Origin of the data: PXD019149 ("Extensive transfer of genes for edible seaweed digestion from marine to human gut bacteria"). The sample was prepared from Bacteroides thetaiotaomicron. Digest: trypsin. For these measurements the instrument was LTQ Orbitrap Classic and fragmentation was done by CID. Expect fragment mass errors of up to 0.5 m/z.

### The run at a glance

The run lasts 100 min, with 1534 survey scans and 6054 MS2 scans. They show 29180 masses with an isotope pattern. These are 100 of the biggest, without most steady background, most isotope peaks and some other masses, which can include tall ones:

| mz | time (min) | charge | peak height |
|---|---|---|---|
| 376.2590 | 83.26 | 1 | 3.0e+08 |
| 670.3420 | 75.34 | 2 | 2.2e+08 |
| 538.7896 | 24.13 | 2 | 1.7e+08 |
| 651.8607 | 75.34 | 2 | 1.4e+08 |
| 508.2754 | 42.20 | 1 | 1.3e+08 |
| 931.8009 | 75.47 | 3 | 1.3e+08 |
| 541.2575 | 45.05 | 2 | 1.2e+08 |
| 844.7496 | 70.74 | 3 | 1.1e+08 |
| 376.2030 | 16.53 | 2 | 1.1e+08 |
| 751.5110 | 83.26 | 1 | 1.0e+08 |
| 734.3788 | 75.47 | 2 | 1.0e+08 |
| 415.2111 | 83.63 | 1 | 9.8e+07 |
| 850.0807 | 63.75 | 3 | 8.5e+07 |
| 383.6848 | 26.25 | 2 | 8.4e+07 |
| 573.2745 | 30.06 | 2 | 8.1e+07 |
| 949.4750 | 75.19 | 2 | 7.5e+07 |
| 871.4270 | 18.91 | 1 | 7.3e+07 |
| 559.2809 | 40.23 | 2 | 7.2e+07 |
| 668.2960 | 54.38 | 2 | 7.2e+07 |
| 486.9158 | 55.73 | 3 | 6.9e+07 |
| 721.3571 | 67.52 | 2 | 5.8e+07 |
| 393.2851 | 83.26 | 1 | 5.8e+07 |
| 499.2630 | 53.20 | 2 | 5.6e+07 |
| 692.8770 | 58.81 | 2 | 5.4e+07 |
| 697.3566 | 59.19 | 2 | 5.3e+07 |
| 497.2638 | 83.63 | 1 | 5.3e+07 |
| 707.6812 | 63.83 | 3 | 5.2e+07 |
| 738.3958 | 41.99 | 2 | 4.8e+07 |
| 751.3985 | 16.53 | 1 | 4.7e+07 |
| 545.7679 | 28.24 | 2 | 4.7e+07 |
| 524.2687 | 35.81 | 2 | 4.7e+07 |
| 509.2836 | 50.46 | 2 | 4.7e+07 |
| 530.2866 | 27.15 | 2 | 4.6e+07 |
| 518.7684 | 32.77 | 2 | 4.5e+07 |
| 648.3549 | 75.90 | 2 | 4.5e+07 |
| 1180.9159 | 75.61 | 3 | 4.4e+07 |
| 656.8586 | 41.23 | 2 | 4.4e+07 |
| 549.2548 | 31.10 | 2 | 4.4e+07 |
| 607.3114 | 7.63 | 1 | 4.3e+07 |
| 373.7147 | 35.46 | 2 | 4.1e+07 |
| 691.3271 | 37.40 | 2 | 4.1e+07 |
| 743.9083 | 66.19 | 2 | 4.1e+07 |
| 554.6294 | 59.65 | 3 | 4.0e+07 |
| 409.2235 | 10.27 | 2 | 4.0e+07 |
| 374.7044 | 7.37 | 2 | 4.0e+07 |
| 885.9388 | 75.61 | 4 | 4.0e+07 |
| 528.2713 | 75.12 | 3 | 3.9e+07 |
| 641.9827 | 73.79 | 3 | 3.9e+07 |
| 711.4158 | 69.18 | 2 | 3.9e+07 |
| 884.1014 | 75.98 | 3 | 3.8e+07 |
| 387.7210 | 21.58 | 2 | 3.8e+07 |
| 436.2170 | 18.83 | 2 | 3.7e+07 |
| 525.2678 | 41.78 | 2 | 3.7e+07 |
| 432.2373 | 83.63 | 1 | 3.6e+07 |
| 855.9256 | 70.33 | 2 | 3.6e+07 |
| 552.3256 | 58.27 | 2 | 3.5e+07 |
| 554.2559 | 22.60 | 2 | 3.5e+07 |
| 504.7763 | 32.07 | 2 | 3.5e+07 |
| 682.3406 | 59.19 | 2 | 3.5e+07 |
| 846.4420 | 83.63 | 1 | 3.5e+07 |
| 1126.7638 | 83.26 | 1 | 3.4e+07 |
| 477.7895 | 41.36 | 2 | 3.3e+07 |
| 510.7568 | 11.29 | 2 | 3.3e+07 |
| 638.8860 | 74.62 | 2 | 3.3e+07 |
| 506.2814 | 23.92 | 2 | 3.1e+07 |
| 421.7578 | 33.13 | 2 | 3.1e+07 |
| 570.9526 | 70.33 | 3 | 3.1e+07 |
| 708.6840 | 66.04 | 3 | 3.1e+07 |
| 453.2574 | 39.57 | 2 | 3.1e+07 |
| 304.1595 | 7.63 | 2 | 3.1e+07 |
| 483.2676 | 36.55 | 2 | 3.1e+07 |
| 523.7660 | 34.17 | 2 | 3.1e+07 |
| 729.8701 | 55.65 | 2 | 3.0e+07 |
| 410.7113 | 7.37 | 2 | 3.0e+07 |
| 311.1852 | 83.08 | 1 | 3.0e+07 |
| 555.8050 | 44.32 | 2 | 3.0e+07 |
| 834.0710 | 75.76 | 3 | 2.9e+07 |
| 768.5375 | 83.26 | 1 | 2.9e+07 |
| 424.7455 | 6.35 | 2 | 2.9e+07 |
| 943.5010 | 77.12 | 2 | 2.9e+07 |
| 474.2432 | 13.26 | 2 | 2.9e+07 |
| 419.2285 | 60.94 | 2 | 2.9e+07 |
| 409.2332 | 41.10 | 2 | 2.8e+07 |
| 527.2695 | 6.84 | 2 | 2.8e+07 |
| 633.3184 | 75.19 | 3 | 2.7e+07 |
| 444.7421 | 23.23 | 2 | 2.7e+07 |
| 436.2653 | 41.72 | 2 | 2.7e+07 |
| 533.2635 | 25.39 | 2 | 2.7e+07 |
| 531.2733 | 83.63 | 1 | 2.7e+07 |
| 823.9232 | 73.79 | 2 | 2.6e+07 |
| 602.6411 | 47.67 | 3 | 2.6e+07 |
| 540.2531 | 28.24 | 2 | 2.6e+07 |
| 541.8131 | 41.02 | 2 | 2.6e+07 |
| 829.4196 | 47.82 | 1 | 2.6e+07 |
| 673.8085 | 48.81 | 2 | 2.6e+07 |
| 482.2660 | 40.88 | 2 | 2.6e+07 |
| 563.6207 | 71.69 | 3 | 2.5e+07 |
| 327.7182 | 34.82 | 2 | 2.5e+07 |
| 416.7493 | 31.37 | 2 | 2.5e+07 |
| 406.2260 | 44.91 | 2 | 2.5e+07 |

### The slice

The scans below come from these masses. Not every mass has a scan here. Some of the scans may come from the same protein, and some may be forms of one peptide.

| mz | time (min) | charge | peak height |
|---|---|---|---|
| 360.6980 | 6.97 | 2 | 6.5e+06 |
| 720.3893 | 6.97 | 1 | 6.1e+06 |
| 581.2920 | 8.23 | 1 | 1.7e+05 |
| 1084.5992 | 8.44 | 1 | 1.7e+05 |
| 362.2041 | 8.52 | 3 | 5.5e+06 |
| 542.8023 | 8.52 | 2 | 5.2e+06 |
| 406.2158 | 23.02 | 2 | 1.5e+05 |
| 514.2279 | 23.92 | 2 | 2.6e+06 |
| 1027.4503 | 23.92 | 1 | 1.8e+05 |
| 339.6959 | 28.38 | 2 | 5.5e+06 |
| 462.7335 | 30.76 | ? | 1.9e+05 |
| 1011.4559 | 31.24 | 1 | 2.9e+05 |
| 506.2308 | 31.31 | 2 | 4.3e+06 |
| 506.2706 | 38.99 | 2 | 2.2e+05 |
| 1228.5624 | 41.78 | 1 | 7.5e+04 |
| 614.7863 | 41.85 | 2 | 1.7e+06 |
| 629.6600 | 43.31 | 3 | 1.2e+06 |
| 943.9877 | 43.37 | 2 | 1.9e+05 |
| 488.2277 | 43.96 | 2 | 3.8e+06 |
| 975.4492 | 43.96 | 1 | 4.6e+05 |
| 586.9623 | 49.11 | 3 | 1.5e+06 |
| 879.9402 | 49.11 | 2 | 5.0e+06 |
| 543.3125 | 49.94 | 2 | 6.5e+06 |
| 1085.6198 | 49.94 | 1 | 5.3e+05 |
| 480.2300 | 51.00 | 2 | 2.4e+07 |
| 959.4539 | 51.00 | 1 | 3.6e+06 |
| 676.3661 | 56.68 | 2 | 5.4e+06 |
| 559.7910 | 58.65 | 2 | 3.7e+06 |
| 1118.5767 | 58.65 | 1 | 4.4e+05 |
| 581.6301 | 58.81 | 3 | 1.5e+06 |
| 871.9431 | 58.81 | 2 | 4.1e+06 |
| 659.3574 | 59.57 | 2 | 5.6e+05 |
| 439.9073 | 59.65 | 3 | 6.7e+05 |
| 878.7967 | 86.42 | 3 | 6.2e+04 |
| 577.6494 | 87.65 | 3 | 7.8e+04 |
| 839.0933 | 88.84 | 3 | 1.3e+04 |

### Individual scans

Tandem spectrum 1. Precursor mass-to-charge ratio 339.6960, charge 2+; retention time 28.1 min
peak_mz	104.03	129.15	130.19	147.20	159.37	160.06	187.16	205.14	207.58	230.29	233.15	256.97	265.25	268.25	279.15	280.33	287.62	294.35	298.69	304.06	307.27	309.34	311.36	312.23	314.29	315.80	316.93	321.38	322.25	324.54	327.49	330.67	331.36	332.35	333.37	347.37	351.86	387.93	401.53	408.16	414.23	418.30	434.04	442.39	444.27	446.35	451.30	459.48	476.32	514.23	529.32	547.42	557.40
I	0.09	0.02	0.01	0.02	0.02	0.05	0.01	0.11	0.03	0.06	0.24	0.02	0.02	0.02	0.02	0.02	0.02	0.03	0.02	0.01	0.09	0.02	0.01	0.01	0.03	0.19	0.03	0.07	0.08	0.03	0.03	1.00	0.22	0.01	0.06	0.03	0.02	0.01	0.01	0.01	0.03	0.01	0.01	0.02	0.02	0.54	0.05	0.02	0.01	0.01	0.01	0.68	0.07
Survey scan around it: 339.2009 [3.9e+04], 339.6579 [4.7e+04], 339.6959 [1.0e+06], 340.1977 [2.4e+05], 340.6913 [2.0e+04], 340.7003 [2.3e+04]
Match: none found

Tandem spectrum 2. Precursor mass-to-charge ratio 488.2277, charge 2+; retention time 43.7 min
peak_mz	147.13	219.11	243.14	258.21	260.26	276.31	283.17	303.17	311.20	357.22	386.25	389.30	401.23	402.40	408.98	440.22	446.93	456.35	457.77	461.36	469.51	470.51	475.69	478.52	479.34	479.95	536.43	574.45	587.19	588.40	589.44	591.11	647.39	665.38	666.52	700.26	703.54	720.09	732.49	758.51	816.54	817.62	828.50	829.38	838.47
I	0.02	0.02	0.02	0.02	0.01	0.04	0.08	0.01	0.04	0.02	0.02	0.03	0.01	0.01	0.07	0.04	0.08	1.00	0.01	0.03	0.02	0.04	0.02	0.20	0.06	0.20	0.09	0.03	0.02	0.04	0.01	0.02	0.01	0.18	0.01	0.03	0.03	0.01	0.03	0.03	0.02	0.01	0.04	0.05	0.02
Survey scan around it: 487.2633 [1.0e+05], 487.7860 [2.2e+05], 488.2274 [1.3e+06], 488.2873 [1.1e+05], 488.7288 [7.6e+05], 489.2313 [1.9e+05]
Match: M(ox)YEFLEK
Confidence in the match: 99%
Ion assignments: y2 +EK = 276.31, y3 +L = 389.30, y4 +F = 536.43, y5 +E = 665.38, y6 +Y = 828.50, b2 +M(ox)Y = 311.20, b3 +E = 440.22, b5 +FL = 700.26, b6 +E = 829.38, y2-H2O = 258.21, a2 = 283.17, y5 13C = 666.52

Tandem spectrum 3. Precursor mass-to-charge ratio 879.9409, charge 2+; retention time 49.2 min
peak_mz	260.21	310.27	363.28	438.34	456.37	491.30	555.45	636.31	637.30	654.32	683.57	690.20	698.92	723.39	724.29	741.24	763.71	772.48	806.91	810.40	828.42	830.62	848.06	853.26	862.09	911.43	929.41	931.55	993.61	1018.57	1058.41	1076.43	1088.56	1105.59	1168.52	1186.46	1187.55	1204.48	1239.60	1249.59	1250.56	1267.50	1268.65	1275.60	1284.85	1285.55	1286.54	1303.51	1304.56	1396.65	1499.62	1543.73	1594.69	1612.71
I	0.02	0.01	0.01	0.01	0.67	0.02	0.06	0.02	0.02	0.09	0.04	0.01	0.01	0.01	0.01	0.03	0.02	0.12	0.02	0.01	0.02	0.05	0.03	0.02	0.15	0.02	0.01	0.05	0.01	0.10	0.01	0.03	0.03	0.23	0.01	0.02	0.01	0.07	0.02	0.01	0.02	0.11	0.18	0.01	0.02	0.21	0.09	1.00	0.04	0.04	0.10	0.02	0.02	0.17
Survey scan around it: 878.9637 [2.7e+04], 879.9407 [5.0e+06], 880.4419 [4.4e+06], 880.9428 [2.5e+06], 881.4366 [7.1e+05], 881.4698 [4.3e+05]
Match: SQFQYSSTM(ox)QVPVLK
Confidence in the match: 99%
Ion assignments: y2 +LK = 260.21, y4 +PV = 456.37, y5 +V = 555.45, y6 +Q = 683.57, y7 +M(ox) = 830.62, y8 +T = 931.55, y9 +S = 1018.57, y10 +S = 1105.59, y11 +Y = 1268.65, y12 +Q = 1396.65, y13 +F = 1543.73, y13^2 = 772.48, b5 = 654.32, b6 +S = 741.24, b8 +ST = 929.41, b9 +M(ox) = 1076.43, b10 +Q = 1204.48, b11 +V = 1303.51, b13 +PV = 1499.62, b14 +L = 1612.71, y10-NH3 = 1088.56, y11-H2O = 1250.56, b5-H2O = 636.31, b5-NH3 = 637.30, b8-H2O = 911.43, b9-H2O = 1058.41, b10-H2O = 1186.46, b11-H2O = 1285.55, b11 13C = 1304.56

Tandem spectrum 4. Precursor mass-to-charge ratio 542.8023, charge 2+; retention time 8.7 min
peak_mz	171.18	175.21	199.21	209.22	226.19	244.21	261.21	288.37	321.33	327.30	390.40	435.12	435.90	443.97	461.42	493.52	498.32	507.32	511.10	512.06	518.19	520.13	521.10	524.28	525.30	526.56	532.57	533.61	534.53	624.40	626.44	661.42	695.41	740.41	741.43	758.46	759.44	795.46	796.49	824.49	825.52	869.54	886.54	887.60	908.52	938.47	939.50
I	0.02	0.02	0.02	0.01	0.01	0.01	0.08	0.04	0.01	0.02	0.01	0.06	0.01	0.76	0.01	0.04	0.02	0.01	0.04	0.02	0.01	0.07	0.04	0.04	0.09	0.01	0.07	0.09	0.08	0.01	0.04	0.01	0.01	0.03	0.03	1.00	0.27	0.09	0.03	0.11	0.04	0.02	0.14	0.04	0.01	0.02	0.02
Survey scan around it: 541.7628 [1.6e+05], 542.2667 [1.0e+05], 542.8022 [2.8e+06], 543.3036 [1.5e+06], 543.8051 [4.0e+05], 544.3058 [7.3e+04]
Match: VVKPEAAENK
Confidence in the match: 99%
Ion assignments: y2 +NK = 261.21, y7 = 758.46, y8 +K = 886.54, y8^2 = 443.97, y9^2 +V = 493.52, b6 = 624.40, b8 +AE = 824.49, y7-H2O = 740.41, parent-H2O^2 = 533.61, y7 13C = 759.44, b8 13C = 825.52, y8 13C = 887.60

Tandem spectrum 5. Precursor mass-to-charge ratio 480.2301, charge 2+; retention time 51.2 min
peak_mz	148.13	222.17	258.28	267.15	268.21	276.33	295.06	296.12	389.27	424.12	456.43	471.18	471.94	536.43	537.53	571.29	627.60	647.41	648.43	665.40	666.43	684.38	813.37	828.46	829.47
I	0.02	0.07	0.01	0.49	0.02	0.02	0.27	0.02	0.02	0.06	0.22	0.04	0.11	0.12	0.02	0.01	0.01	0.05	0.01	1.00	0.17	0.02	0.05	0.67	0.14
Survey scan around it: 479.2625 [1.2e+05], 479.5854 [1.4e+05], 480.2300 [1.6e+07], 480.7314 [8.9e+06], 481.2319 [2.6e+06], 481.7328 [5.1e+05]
Relative to scan 2, the neutral mass is about 16.00 Da lighter. Shared peaks include that scan's y2, y3, y4, y5 and y6. Shifted by that mass: that scan's b2 to 295.06, b3 to 424.12, b5 to 684.38, b6 to 813.37.
Match: MYEFLEK
Confidence in the match: 99%
Ion assignments: y2 +EK = 276.33, y3 +L = 389.27, y4 +F = 536.43, y5 +E = 665.40, y6 +Y = 828.46, b2 +MY = 295.06, b3 +E = 424.12, b4 +F = 571.29, b5 +L = 684.38, b6 +E = 813.37, y5-H2O = 647.41, a2 = 267.15, parent-H2O^2 = 471.18, y4 13C = 537.53, y5 13C = 666.43, y6 13C = 829.47

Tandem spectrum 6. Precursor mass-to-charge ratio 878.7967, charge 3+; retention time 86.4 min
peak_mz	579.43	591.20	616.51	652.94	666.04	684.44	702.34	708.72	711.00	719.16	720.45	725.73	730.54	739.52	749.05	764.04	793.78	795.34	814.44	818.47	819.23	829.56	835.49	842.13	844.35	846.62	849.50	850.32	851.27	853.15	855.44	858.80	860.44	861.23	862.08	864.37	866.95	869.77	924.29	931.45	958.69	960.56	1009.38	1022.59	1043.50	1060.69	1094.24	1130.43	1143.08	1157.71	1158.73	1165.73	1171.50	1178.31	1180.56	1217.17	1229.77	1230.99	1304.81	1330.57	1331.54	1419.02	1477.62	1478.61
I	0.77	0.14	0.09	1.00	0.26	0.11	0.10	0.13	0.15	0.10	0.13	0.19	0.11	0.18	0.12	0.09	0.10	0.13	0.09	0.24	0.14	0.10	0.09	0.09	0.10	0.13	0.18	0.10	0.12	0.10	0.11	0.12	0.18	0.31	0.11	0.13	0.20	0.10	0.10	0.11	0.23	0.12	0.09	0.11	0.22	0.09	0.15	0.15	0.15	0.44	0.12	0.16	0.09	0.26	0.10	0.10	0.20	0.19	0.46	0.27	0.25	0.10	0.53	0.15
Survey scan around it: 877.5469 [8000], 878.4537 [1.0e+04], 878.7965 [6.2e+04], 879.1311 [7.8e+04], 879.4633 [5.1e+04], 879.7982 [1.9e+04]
Match: GNYTLGIQEQIIFPEINIDSITR
Confidence in the match: 90%
Ion assignments: y5 = 591.20, y7 +NI = 818.47, y8 +I = 931.45, y9 +E = 1060.69, y10 +P = 1157.71, y10^2 = 579.43, y11 +F = 1304.81, y11^2 = 652.94, y16^2 = 958.69, b12^2 = 666.04, b13 +F = 1477.62, b13^2 = 739.52, b18^2 = 1022.59, b7-NH3 = 702.34, y18^2 or y9-NH3 = 1043.50, y10 13C = 1158.73, b13 13C = 1478.61

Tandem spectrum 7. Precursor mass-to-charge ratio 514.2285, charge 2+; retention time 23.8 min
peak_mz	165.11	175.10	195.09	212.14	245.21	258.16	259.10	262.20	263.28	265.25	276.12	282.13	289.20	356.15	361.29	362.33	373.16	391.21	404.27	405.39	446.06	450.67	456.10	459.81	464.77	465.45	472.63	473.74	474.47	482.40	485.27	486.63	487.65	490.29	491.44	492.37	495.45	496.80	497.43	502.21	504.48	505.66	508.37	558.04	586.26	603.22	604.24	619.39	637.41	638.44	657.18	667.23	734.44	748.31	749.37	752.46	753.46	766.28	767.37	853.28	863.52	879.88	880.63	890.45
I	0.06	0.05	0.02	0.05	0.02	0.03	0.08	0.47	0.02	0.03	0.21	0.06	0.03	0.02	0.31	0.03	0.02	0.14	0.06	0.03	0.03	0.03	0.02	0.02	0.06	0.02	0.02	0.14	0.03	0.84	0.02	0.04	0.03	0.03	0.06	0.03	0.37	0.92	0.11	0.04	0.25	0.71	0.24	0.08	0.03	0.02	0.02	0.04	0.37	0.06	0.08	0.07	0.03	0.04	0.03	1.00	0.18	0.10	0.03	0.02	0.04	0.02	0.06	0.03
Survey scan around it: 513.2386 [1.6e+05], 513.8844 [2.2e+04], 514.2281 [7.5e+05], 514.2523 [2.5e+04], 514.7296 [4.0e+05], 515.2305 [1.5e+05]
Match: M(ox)QDEFVSR
Confidence in the match: 99%
Ion assignments: y1 +R = 175.10, y2 +S = 262.20, y3 +V = 361.29, y4 +F = 508.37, y5 +E = 637.41, y6 +D = 752.46, b2 +M(ox)Q = 276.12, b3 +D = 391.21, b5 +EF = 667.23, b6 +V = 766.28, y2-NH3 = 245.21, y4-H2O = 490.29, y5-H2O = 619.39, y6-H2O = 734.44, y7-NH3 = 863.52, b2-H2O = 258.16, b2-NH3 = 259.10, b3-H2O = 373.16, b4-H2O = 502.21, b6-H2O = 748.31, parent-H2O^2 = 505.66, y3 13C = 362.33, y5 13C = 638.44, y6 13C = 753.46, b6 13C = 767.37

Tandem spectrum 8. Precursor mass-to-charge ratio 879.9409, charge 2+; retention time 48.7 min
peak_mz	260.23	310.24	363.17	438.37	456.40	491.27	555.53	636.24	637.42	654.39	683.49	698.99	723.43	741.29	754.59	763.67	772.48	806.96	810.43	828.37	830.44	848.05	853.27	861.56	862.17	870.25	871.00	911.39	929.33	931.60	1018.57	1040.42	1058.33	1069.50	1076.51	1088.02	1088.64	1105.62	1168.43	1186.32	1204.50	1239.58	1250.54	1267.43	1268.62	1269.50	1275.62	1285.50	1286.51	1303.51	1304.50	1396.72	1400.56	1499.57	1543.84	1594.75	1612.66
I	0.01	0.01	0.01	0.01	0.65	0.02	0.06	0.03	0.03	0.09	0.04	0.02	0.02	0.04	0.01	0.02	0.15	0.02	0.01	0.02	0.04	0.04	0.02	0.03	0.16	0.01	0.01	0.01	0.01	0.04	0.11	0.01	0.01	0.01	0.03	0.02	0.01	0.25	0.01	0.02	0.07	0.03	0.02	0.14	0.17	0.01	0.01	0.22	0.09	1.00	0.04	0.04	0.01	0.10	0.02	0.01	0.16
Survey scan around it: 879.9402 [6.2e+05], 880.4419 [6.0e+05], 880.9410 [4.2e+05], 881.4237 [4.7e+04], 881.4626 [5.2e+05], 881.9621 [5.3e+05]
The same precursor as scan 3 and at about the same time. The peaks in common include scan 3's y7, y8, y9, y10, y11, y12, y13 and y13^2.
Match: SQFQYSSTM(ox)QVPVLK
Confidence in the match: 99%
Ion assignments: y2 +LK = 260.23, y4 +PV = 456.40, y5 +V = 555.53, y6 +Q = 683.49, y7 +M(ox) = 830.44, y8 +T = 931.60, y9 +S = 1018.57, y10 +S = 1105.62, y11 +Y = 1268.62, y12 +Q = 1396.72, y13 +F = 1543.84, y13^2 = 772.48, b5 = 654.39, b6 +S = 741.29, b7 +S = 828.37, b9 +TM(ox) = 1076.51, b10 +Q = 1204.50, b11 +V = 1303.51, b13 +PV = 1499.57, b14 +L = 1612.66, y11-H2O = 1250.54, b5-H2O = 636.24, b5-NH3 = 637.42, b6-H2O = 723.43, b11-H2O = 1285.50, y11 13C = 1269.50, b11 13C = 1304.50

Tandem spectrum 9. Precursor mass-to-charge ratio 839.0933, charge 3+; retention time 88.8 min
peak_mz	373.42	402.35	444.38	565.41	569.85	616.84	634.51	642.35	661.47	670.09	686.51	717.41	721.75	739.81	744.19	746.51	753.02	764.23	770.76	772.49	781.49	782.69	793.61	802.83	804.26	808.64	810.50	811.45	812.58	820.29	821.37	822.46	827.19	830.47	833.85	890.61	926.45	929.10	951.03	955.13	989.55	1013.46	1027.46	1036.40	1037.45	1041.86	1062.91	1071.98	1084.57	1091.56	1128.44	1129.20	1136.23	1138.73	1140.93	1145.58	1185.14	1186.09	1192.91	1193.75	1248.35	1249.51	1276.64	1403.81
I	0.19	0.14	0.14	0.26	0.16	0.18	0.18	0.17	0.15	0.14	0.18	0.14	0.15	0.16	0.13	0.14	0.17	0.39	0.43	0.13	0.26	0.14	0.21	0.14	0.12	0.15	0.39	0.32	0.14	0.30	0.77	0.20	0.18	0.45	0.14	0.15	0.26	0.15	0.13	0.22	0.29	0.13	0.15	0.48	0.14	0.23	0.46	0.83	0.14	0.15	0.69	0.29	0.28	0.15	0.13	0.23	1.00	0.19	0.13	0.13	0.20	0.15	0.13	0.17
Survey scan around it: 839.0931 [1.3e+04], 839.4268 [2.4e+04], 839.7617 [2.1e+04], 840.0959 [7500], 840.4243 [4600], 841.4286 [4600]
Match: ILGMNITFVTSAETDEEGYALLK
Confidence in the match: 90%
Ion assignments: y3 +LLK = 373.42, y4 +A = 444.38, y7 +EGY = 793.61, y10 +TDE = 1138.73, y10^2 = 569.85, y11^2 +E = 634.51, y12^2 +A = 670.09, y14^2 +TS = 764.23, b6 = 642.35, b8 +TF = 890.61, b9 +V = 989.55, b14^2 = 739.81, b17^2 +DEE = 926.45, b18^2 +G = 955.13, b19^2 +Y = 1036.40, b20^2 +A = 1071.98, b21^2 +L = 1128.44, b22^2 +L = 1185.14, b20-H2O^2 = 1062.91

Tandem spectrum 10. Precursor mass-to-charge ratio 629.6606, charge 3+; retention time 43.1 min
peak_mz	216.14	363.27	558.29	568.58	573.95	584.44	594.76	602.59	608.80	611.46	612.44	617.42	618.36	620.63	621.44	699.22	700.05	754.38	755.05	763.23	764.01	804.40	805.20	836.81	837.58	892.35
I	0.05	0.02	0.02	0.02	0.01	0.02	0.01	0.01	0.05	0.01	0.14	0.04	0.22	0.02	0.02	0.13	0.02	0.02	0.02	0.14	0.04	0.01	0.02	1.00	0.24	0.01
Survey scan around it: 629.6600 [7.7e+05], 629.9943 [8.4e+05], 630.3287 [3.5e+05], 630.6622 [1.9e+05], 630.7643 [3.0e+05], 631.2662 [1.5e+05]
Match: SQFQYSSTM(ox)QVPVLKK
Confidence in the match: 90%
Ion assignments: y11^2 = 617.42, y12^2 +Y = 699.22, y13^2 +Q = 763.23, y14^2 +F = 836.81, y14^3 = 558.29, b2 +SQ = 216.14

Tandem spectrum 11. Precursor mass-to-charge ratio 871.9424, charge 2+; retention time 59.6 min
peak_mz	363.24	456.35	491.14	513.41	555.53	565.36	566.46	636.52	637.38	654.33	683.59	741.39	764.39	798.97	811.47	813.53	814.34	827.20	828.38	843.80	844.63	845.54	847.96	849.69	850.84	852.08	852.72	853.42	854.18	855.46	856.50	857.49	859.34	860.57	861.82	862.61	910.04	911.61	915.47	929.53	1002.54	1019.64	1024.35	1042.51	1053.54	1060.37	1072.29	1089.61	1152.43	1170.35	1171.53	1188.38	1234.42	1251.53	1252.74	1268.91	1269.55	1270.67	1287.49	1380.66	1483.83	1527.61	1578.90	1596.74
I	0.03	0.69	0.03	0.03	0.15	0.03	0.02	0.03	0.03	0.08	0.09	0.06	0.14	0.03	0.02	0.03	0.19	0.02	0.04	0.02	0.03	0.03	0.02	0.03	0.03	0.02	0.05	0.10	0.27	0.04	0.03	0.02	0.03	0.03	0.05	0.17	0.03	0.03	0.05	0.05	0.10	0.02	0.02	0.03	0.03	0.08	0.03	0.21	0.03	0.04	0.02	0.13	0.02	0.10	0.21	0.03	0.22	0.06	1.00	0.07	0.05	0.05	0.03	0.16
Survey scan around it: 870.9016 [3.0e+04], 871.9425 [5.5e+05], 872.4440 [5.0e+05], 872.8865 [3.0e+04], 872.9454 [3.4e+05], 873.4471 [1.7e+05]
Against scan 3, the neutral mass is about 16.00 Da lighter. Recurring here: that scan's b5, b6, b8, y4, y5 and y6. Shifted by that mass: that scan's b9 to 1060.37, b10 to 1188.38, b11 to 1287.49, b13 to 1483.83, b14 to 1596.74.
Match: SQFQYSSTMQVPVLK
Confidence in the match: 99%
Ion assignments: y4 = 456.35, y5 +V = 555.53, y6 +Q = 683.59, y7 +M = 814.34, y8 +T = 915.47, y9 +S = 1002.54, y10 +S = 1089.61, y11 +Y = 1252.74, y12 +Q = 1380.66, y13^2 +F = 764.39, b3 +SQF = 363.24, b4 +Q = 491.14, b5 +Y = 654.33, b6 +S = 741.39, b7 +S = 828.38, b8 +T = 929.53, b9 +M = 1060.37, b10 +Q = 1188.38, b11 +V = 1287.49, b13 +PV = 1483.83, b14 +L = 1596.74, b5-NH3 = 637.38, b7-NH3 = 811.47, b9-H2O = 1042.51, b11-H2O = 1269.55, b14-H2O = 1578.90

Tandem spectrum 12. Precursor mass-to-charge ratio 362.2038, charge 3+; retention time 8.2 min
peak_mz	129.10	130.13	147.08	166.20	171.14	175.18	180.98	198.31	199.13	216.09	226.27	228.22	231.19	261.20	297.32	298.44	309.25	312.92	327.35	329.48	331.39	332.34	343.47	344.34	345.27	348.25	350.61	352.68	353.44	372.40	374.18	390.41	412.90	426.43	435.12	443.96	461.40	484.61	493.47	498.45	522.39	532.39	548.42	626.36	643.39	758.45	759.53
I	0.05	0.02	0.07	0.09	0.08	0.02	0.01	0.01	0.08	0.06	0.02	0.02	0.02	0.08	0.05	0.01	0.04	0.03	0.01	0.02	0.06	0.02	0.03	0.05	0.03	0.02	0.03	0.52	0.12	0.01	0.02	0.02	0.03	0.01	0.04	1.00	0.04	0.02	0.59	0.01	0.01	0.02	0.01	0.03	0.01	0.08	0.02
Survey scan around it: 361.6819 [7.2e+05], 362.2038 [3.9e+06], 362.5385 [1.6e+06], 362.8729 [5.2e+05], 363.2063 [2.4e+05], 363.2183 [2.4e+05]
Same neutral mass as scan 4, in a different charge state and at about the same time. The peaks in common include scan 4's y2, y7, y8^2 and y9^2.
Match: VVKPEAAENK
Confidence in the match: 99%
Ion assignments: y1 +K = 147.08, y2 +N = 261.20, y6^2 = 331.39, y7 +P = 758.45, y8^2 +K = 443.96, y9^2 +V = 493.47, b2 +VV = 199.13, b6^2 = 312.92, b7^2 +A = 348.25, b8^2 +E = 412.90, y1-H2O = 129.10, b3-H2O = 309.25, a2 = 171.14, y7 13C = 759.53

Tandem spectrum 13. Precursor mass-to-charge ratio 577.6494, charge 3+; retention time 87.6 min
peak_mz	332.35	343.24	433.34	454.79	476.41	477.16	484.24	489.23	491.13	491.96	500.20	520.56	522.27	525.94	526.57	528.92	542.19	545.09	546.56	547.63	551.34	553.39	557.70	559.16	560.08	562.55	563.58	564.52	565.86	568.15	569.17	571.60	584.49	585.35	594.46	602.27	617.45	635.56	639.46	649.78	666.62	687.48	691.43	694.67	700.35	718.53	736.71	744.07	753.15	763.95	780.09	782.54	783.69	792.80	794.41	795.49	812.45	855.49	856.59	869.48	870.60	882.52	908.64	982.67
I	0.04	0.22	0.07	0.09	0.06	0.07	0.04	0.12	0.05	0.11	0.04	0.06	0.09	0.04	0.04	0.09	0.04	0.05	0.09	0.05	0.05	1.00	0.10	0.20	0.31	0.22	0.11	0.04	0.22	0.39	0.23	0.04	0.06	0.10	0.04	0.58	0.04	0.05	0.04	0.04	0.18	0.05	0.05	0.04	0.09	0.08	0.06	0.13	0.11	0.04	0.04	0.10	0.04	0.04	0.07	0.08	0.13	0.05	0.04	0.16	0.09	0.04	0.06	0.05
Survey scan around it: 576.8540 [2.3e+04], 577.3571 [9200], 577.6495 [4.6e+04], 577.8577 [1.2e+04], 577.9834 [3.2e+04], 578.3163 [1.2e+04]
Match: IIEVAINEMTAITGQK
Confidence in the match: 90%
Ion assignments: y4 = 433.34, y6 +AI = 617.45, y7 +T = 718.53, y14^2 = 753.15, b6 = 639.46, b8 +NE = 882.52, b10^2 +MT = 557.70, y14-H2O^2 = 744.07, y5 or y10^2 = 546.56, b13^2 or y7-H2O = 700.35

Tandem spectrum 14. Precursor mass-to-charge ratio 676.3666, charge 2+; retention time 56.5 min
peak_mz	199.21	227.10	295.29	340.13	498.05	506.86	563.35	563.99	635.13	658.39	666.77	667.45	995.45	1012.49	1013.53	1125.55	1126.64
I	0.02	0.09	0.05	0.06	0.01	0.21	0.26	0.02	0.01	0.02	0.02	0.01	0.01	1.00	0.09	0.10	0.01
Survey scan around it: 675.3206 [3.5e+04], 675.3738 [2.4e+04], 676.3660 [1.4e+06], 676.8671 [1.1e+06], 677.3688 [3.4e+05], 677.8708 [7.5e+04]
Match: ILIPNGEFYASK
Confidence in the match: 60%
Ion assignments: y9 = 1012.49, y9^2 = 506.86, y10 +I = 1125.55, y10^2 = 563.35, b2 +IL = 227.10, b3 +I = 340.13, a2 = 199.21, y9 13C = 1013.53, y10 13C = 1126.64

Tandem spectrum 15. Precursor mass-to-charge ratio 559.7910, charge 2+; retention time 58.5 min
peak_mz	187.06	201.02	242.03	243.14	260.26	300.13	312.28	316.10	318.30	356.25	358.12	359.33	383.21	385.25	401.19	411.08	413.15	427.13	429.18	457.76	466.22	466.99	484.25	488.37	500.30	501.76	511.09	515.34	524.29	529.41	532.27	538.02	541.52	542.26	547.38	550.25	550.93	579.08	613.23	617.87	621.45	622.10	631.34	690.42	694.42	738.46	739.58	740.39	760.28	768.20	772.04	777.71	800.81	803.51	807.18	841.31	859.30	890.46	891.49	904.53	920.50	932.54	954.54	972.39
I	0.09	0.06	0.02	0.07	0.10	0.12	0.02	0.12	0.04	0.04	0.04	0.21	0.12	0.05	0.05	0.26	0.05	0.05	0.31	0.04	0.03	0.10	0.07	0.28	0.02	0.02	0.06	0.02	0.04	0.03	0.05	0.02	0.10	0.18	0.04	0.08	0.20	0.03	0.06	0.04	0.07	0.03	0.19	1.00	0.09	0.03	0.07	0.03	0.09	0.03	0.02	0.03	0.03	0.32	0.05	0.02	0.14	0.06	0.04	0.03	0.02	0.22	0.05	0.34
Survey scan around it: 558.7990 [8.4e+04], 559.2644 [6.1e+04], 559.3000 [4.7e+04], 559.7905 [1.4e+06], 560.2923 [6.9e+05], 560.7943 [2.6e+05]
Match: ADELMAEVLK
Confidence in the match: 99%
Ion assignments: y2 +LK = 260.26, y3 +V = 359.33, y4 +E = 488.37, y6 +MA = 690.42, y7 +L = 803.51, y8 +E = 932.54, y8^2 = 466.99, y9^2 +D = 524.29, b2 +AD = 187.06, b3 +E = 316.10, b4 +L = 429.18, b6 +MA = 631.34, b7 +E = 760.28, b8 +V = 859.30, b9 +L = 972.39, y2-NH3 = 243.14, b4-H2O = 411.08, b5-H2O = 542.26, b6-H2O = 613.23, b8-H2O = 841.31, b9-H2O = 954.54, a4 = 401.19, a5 = 532.27, parent-H2O^2 = 550.93

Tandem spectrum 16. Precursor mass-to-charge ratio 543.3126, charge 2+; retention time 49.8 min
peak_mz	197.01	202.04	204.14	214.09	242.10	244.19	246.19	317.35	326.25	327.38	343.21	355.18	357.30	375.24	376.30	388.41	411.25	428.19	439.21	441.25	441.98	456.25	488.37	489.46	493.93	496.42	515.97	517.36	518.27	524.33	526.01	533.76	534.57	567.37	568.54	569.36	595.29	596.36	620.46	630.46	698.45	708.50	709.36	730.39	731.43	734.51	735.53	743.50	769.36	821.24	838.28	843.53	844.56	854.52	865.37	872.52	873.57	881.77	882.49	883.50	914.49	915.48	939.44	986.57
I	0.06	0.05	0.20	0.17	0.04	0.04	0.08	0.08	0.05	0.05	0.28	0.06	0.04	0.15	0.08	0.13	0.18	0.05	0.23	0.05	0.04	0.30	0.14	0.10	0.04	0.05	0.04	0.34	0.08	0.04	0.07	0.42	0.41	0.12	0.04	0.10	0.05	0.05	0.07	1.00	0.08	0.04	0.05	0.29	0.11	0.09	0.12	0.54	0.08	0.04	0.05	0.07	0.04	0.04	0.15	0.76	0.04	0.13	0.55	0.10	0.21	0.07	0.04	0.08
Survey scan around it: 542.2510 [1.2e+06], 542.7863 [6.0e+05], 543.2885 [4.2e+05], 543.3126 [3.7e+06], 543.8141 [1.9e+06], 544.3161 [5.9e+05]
Match: VNEIIEAIGK
Confidence in the match: 99%
Ion assignments: y2 +GK = 204.14, y3 +I = 317.35, y4 +A = 388.41, y5 +E = 517.36, y6 +I = 630.46, y7 +I = 743.50, y8 +E = 872.52, y9 +N = 986.57, y9^2 = 493.93, b2 +VN = 214.09, b3 +E = 343.21, b4 +I = 456.25, b5 +I = 569.36, b6 +E = 698.45, b7 +A = 769.36, b8 +I = 882.49, b9 +G = 939.44, b3-NH3 = 326.25, b4-NH3 = 439.21, y5 13C = 518.27, y8 13C = 873.57, b8 13C = 883.50

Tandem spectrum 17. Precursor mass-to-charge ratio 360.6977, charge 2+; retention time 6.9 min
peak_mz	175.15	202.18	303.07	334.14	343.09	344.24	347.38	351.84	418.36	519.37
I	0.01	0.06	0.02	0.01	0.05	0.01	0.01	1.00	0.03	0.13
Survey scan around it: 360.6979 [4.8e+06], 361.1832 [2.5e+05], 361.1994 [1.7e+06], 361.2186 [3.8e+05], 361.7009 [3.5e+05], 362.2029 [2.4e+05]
Match: SNTASLK
Confidence in the match: 98%
Ion assignments: y3 +SLK = 347.38, y4 +A = 418.36, y5 +T = 519.37, b2 +SN = 202.18, parent-H2O^2 = 351.84

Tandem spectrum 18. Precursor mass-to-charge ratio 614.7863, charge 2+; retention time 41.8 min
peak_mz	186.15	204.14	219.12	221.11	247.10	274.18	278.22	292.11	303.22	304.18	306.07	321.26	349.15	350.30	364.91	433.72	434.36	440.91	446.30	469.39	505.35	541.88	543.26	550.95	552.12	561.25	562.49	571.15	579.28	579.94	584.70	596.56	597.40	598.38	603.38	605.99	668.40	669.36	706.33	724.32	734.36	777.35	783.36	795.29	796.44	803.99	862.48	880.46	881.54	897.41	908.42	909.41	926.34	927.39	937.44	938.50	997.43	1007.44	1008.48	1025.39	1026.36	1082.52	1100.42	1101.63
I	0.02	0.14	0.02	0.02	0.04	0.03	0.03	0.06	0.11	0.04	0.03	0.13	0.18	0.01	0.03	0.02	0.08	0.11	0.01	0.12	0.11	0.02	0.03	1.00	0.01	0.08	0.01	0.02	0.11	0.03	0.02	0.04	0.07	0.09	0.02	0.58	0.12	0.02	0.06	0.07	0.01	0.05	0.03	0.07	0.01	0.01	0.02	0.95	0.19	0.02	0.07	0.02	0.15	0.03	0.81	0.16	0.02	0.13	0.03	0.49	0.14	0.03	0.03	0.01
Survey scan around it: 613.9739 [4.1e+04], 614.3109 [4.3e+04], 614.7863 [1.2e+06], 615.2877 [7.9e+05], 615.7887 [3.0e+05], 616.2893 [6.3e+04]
Match: AGYGPDYAMVGK
Confidence in the match: 99%
Ion assignments: y2 +GK = 204.14, y3 +V = 303.22, y4 +M = 434.36, y5 +A = 505.35, y6 +Y = 668.40, y7 +D = 783.36, y8 +P = 880.46, y8^2 = 440.91, y9 +G = 937.44, y9^2 = 469.39, y10 +Y = 1100.42, y10^2 = 550.95, y11^2 +G = 579.28, b3 +AGY = 292.11, b4 +G = 349.15, b6 +PD = 561.25, b7 +Y = 724.32, b8 +A = 795.29, b9 +M = 926.34, b10 +V = 1025.39, y2-H2O = 186.15, y8-H2O = 862.48, b3-H2O = 274.18, b6-H2O = 543.26, b7-H2O = 706.33, b8-H2O = 777.35, b9-H2O = 908.42, b10-H2O = 1007.44, a4 = 321.26, a10 = 997.43, parent-H2O^2 = 605.99, b4 13C = 350.30, y6 13C = 669.36, b8 13C = 796.44, y8 13C = 881.54, b9 13C = 927.39, y9 13C = 938.50, b10 13C = 1026.36

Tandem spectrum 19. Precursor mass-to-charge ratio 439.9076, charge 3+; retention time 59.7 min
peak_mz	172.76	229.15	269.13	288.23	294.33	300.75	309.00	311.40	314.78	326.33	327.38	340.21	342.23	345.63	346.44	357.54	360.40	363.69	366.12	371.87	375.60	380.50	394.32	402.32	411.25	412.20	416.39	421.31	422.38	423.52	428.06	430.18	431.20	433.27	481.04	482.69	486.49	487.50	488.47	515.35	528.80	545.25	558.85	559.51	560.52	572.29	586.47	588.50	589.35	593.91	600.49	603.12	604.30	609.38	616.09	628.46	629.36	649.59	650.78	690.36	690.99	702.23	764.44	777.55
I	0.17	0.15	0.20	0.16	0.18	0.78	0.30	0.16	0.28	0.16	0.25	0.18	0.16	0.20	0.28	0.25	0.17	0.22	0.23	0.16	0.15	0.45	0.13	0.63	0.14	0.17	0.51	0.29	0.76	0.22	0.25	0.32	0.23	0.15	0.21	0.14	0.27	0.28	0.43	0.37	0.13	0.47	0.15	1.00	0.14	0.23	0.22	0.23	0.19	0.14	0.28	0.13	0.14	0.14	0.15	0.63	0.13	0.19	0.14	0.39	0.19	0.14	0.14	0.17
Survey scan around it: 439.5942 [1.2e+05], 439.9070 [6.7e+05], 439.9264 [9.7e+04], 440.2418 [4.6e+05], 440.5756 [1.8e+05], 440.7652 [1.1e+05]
Against scan 15, this peptide measures about 199.13 Da heavier. Recurring here: scan 15's y4 and y6. Shifted by that mass: scan 15's b3 to 515.35 (b5 here), b4 to 628.46 (b6 here).
Match: AKADELMAEVLK
Confidence in the match: 90%
Ion assignments: y4 = 488.47, y5 +A = 559.51, y6 +M = 690.36, y7^2 +L = 402.32, b5 = 515.35, b6 +L = 628.46, b6^2 = 314.78, b7^2 +M = 380.50, b11^2 = 586.47, y5 13C = 560.52, b6 13C = 629.36

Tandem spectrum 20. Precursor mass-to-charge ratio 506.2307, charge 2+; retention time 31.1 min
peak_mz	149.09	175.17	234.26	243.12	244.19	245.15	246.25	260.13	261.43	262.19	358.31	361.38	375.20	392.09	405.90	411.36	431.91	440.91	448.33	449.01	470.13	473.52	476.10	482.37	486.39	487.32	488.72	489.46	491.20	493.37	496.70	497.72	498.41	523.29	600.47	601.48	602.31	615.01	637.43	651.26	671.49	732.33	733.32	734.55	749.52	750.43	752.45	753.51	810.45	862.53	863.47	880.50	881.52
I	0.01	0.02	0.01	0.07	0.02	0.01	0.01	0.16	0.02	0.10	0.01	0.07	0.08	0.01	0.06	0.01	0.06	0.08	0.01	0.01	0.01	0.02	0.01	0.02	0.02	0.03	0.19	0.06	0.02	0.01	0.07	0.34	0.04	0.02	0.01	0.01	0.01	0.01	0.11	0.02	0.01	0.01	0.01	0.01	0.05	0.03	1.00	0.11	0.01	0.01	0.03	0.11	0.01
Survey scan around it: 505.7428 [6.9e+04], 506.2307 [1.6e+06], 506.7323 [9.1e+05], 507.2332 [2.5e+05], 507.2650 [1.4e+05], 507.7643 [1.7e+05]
Against scan 7, this peptide measures about 16.00 Da lighter. Recurring here: that scan's y2, y3, y5 and y6. Shifted by that mass: scan 7's b2 to 260.13, b3 to 375.20, b6 to 750.43.
Match: MQDEFVSR
Confidence in the match: 99%
Ion assignments: y2 +SR = 262.19, y3 +V = 361.38, y5 +EF = 637.43, y6 +D = 752.45, y7 +Q = 880.50, y7^2 = 440.91, b2 +MQ = 260.13, b3 +D = 375.20, b6 +EFV = 750.43, y7-NH3 = 863.47, y7-H2O^2 = 431.91, b2-NH3 = 243.12, b4-NH3 = 487.32, parent-H2O^2 = 497.72, y6 13C = 753.51, y7 13C = 881.52

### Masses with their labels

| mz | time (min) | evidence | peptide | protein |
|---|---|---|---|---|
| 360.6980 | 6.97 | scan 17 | SNTASLK | rplE |
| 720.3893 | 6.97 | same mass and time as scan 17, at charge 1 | SNTASLK | rplE |
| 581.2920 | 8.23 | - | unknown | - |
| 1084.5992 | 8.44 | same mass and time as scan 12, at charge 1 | VVKPEAAENK | Sigma-54 modulation protein (Q8A462) |
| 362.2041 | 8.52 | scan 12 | VVKPEAAENK | Sigma-54 modulation protein (Q8A462) |
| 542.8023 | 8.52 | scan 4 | VVKPEAAENK | Sigma-54 modulation protein (Q8A462) |
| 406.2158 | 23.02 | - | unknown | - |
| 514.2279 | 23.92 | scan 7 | M(ox)QDEFVSR | Uncharacterized protein (A0A139JW73) |
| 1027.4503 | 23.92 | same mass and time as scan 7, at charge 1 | M(ox)QDEFVSR | Uncharacterized protein (A0A139JW73) |
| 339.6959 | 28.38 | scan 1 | unknown | - |
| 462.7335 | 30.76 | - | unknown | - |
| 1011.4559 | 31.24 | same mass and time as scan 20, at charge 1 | MQDEFVSR | Uncharacterized protein (A0A139JW73) |
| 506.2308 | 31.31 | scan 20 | MQDEFVSR | Uncharacterized protein (A0A139JW73) |
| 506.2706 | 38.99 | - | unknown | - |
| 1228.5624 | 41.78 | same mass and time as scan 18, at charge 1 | AGYGPDYAMVGK | DUF5012 domain-containing protein (A0A6I0PF74) |
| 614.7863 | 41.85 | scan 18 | AGYGPDYAMVGK | DUF5012 domain-containing protein (A0A6I0PF74) |
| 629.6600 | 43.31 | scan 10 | SQFQYSSTM(ox)QVPVLKK | rplE |
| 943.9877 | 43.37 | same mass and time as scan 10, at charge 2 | SQFQYSSTM(ox)QVPVLKK | rplE |
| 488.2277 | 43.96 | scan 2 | M(ox)YEFLEK | rplE |
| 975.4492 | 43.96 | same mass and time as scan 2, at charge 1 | M(ox)YEFLEK | rplE |
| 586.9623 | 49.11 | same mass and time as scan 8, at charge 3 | SQFQYSSTM(ox)QVPVLK | rplE |
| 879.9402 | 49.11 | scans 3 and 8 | SQFQYSSTM(ox)QVPVLK | rplE |
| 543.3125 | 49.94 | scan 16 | VNEIIEAIGK | Uncharacterized protein (A0A139JW73) |
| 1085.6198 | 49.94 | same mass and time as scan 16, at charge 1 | VNEIIEAIGK | Uncharacterized protein (A0A139JW73) |
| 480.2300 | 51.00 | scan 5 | MYEFLEK | rplE |
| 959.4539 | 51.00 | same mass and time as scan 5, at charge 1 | MYEFLEK | rplE |
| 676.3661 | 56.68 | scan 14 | ILIPNGEFYASK (uncertain) | Sigma-54 modulation protein (Q8A462), if the peptide is right |
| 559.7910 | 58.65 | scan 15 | ADELMAEVLK | Uncharacterized protein (A0A139JW73) |
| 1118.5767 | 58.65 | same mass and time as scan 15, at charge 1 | ADELMAEVLK | Uncharacterized protein (A0A139JW73) |
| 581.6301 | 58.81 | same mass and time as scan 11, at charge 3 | SQFQYSSTMQVPVLK | rplE |
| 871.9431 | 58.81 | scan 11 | SQFQYSSTMQVPVLK | rplE |
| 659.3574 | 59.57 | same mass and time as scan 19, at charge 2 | AKADELMAEVLK | Uncharacterized protein (A0A139JW73) |
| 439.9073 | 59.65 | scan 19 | AKADELMAEVLK | Uncharacterized protein (A0A139JW73) |
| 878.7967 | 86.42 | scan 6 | GNYTLGIQEQIIFPEINIDSITR | rplE |
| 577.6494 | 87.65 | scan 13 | IIEVAINEMTAITGQK | rplE |
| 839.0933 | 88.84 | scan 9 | ILGMNITFVTSAETDEEGYALLK | rplE |

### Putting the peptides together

- Scans 2, 3, 5, 6, 8, 9, 10, 11, 13 and 17: 7 peptides of Large ribosomal subunit protein uL5 (rplE, Q8A488). These scans cover residues 2-8, 21-36, 52-67, 99-105 and 128-173 of its 185 residues.
- Scans 7, 15, 16, 19 and 20: 4 peptides of Uncharacterized protein (BatF92_15170, A0A139JW73). These scans cover residues 35-54 and 78-87 of its 89 residues.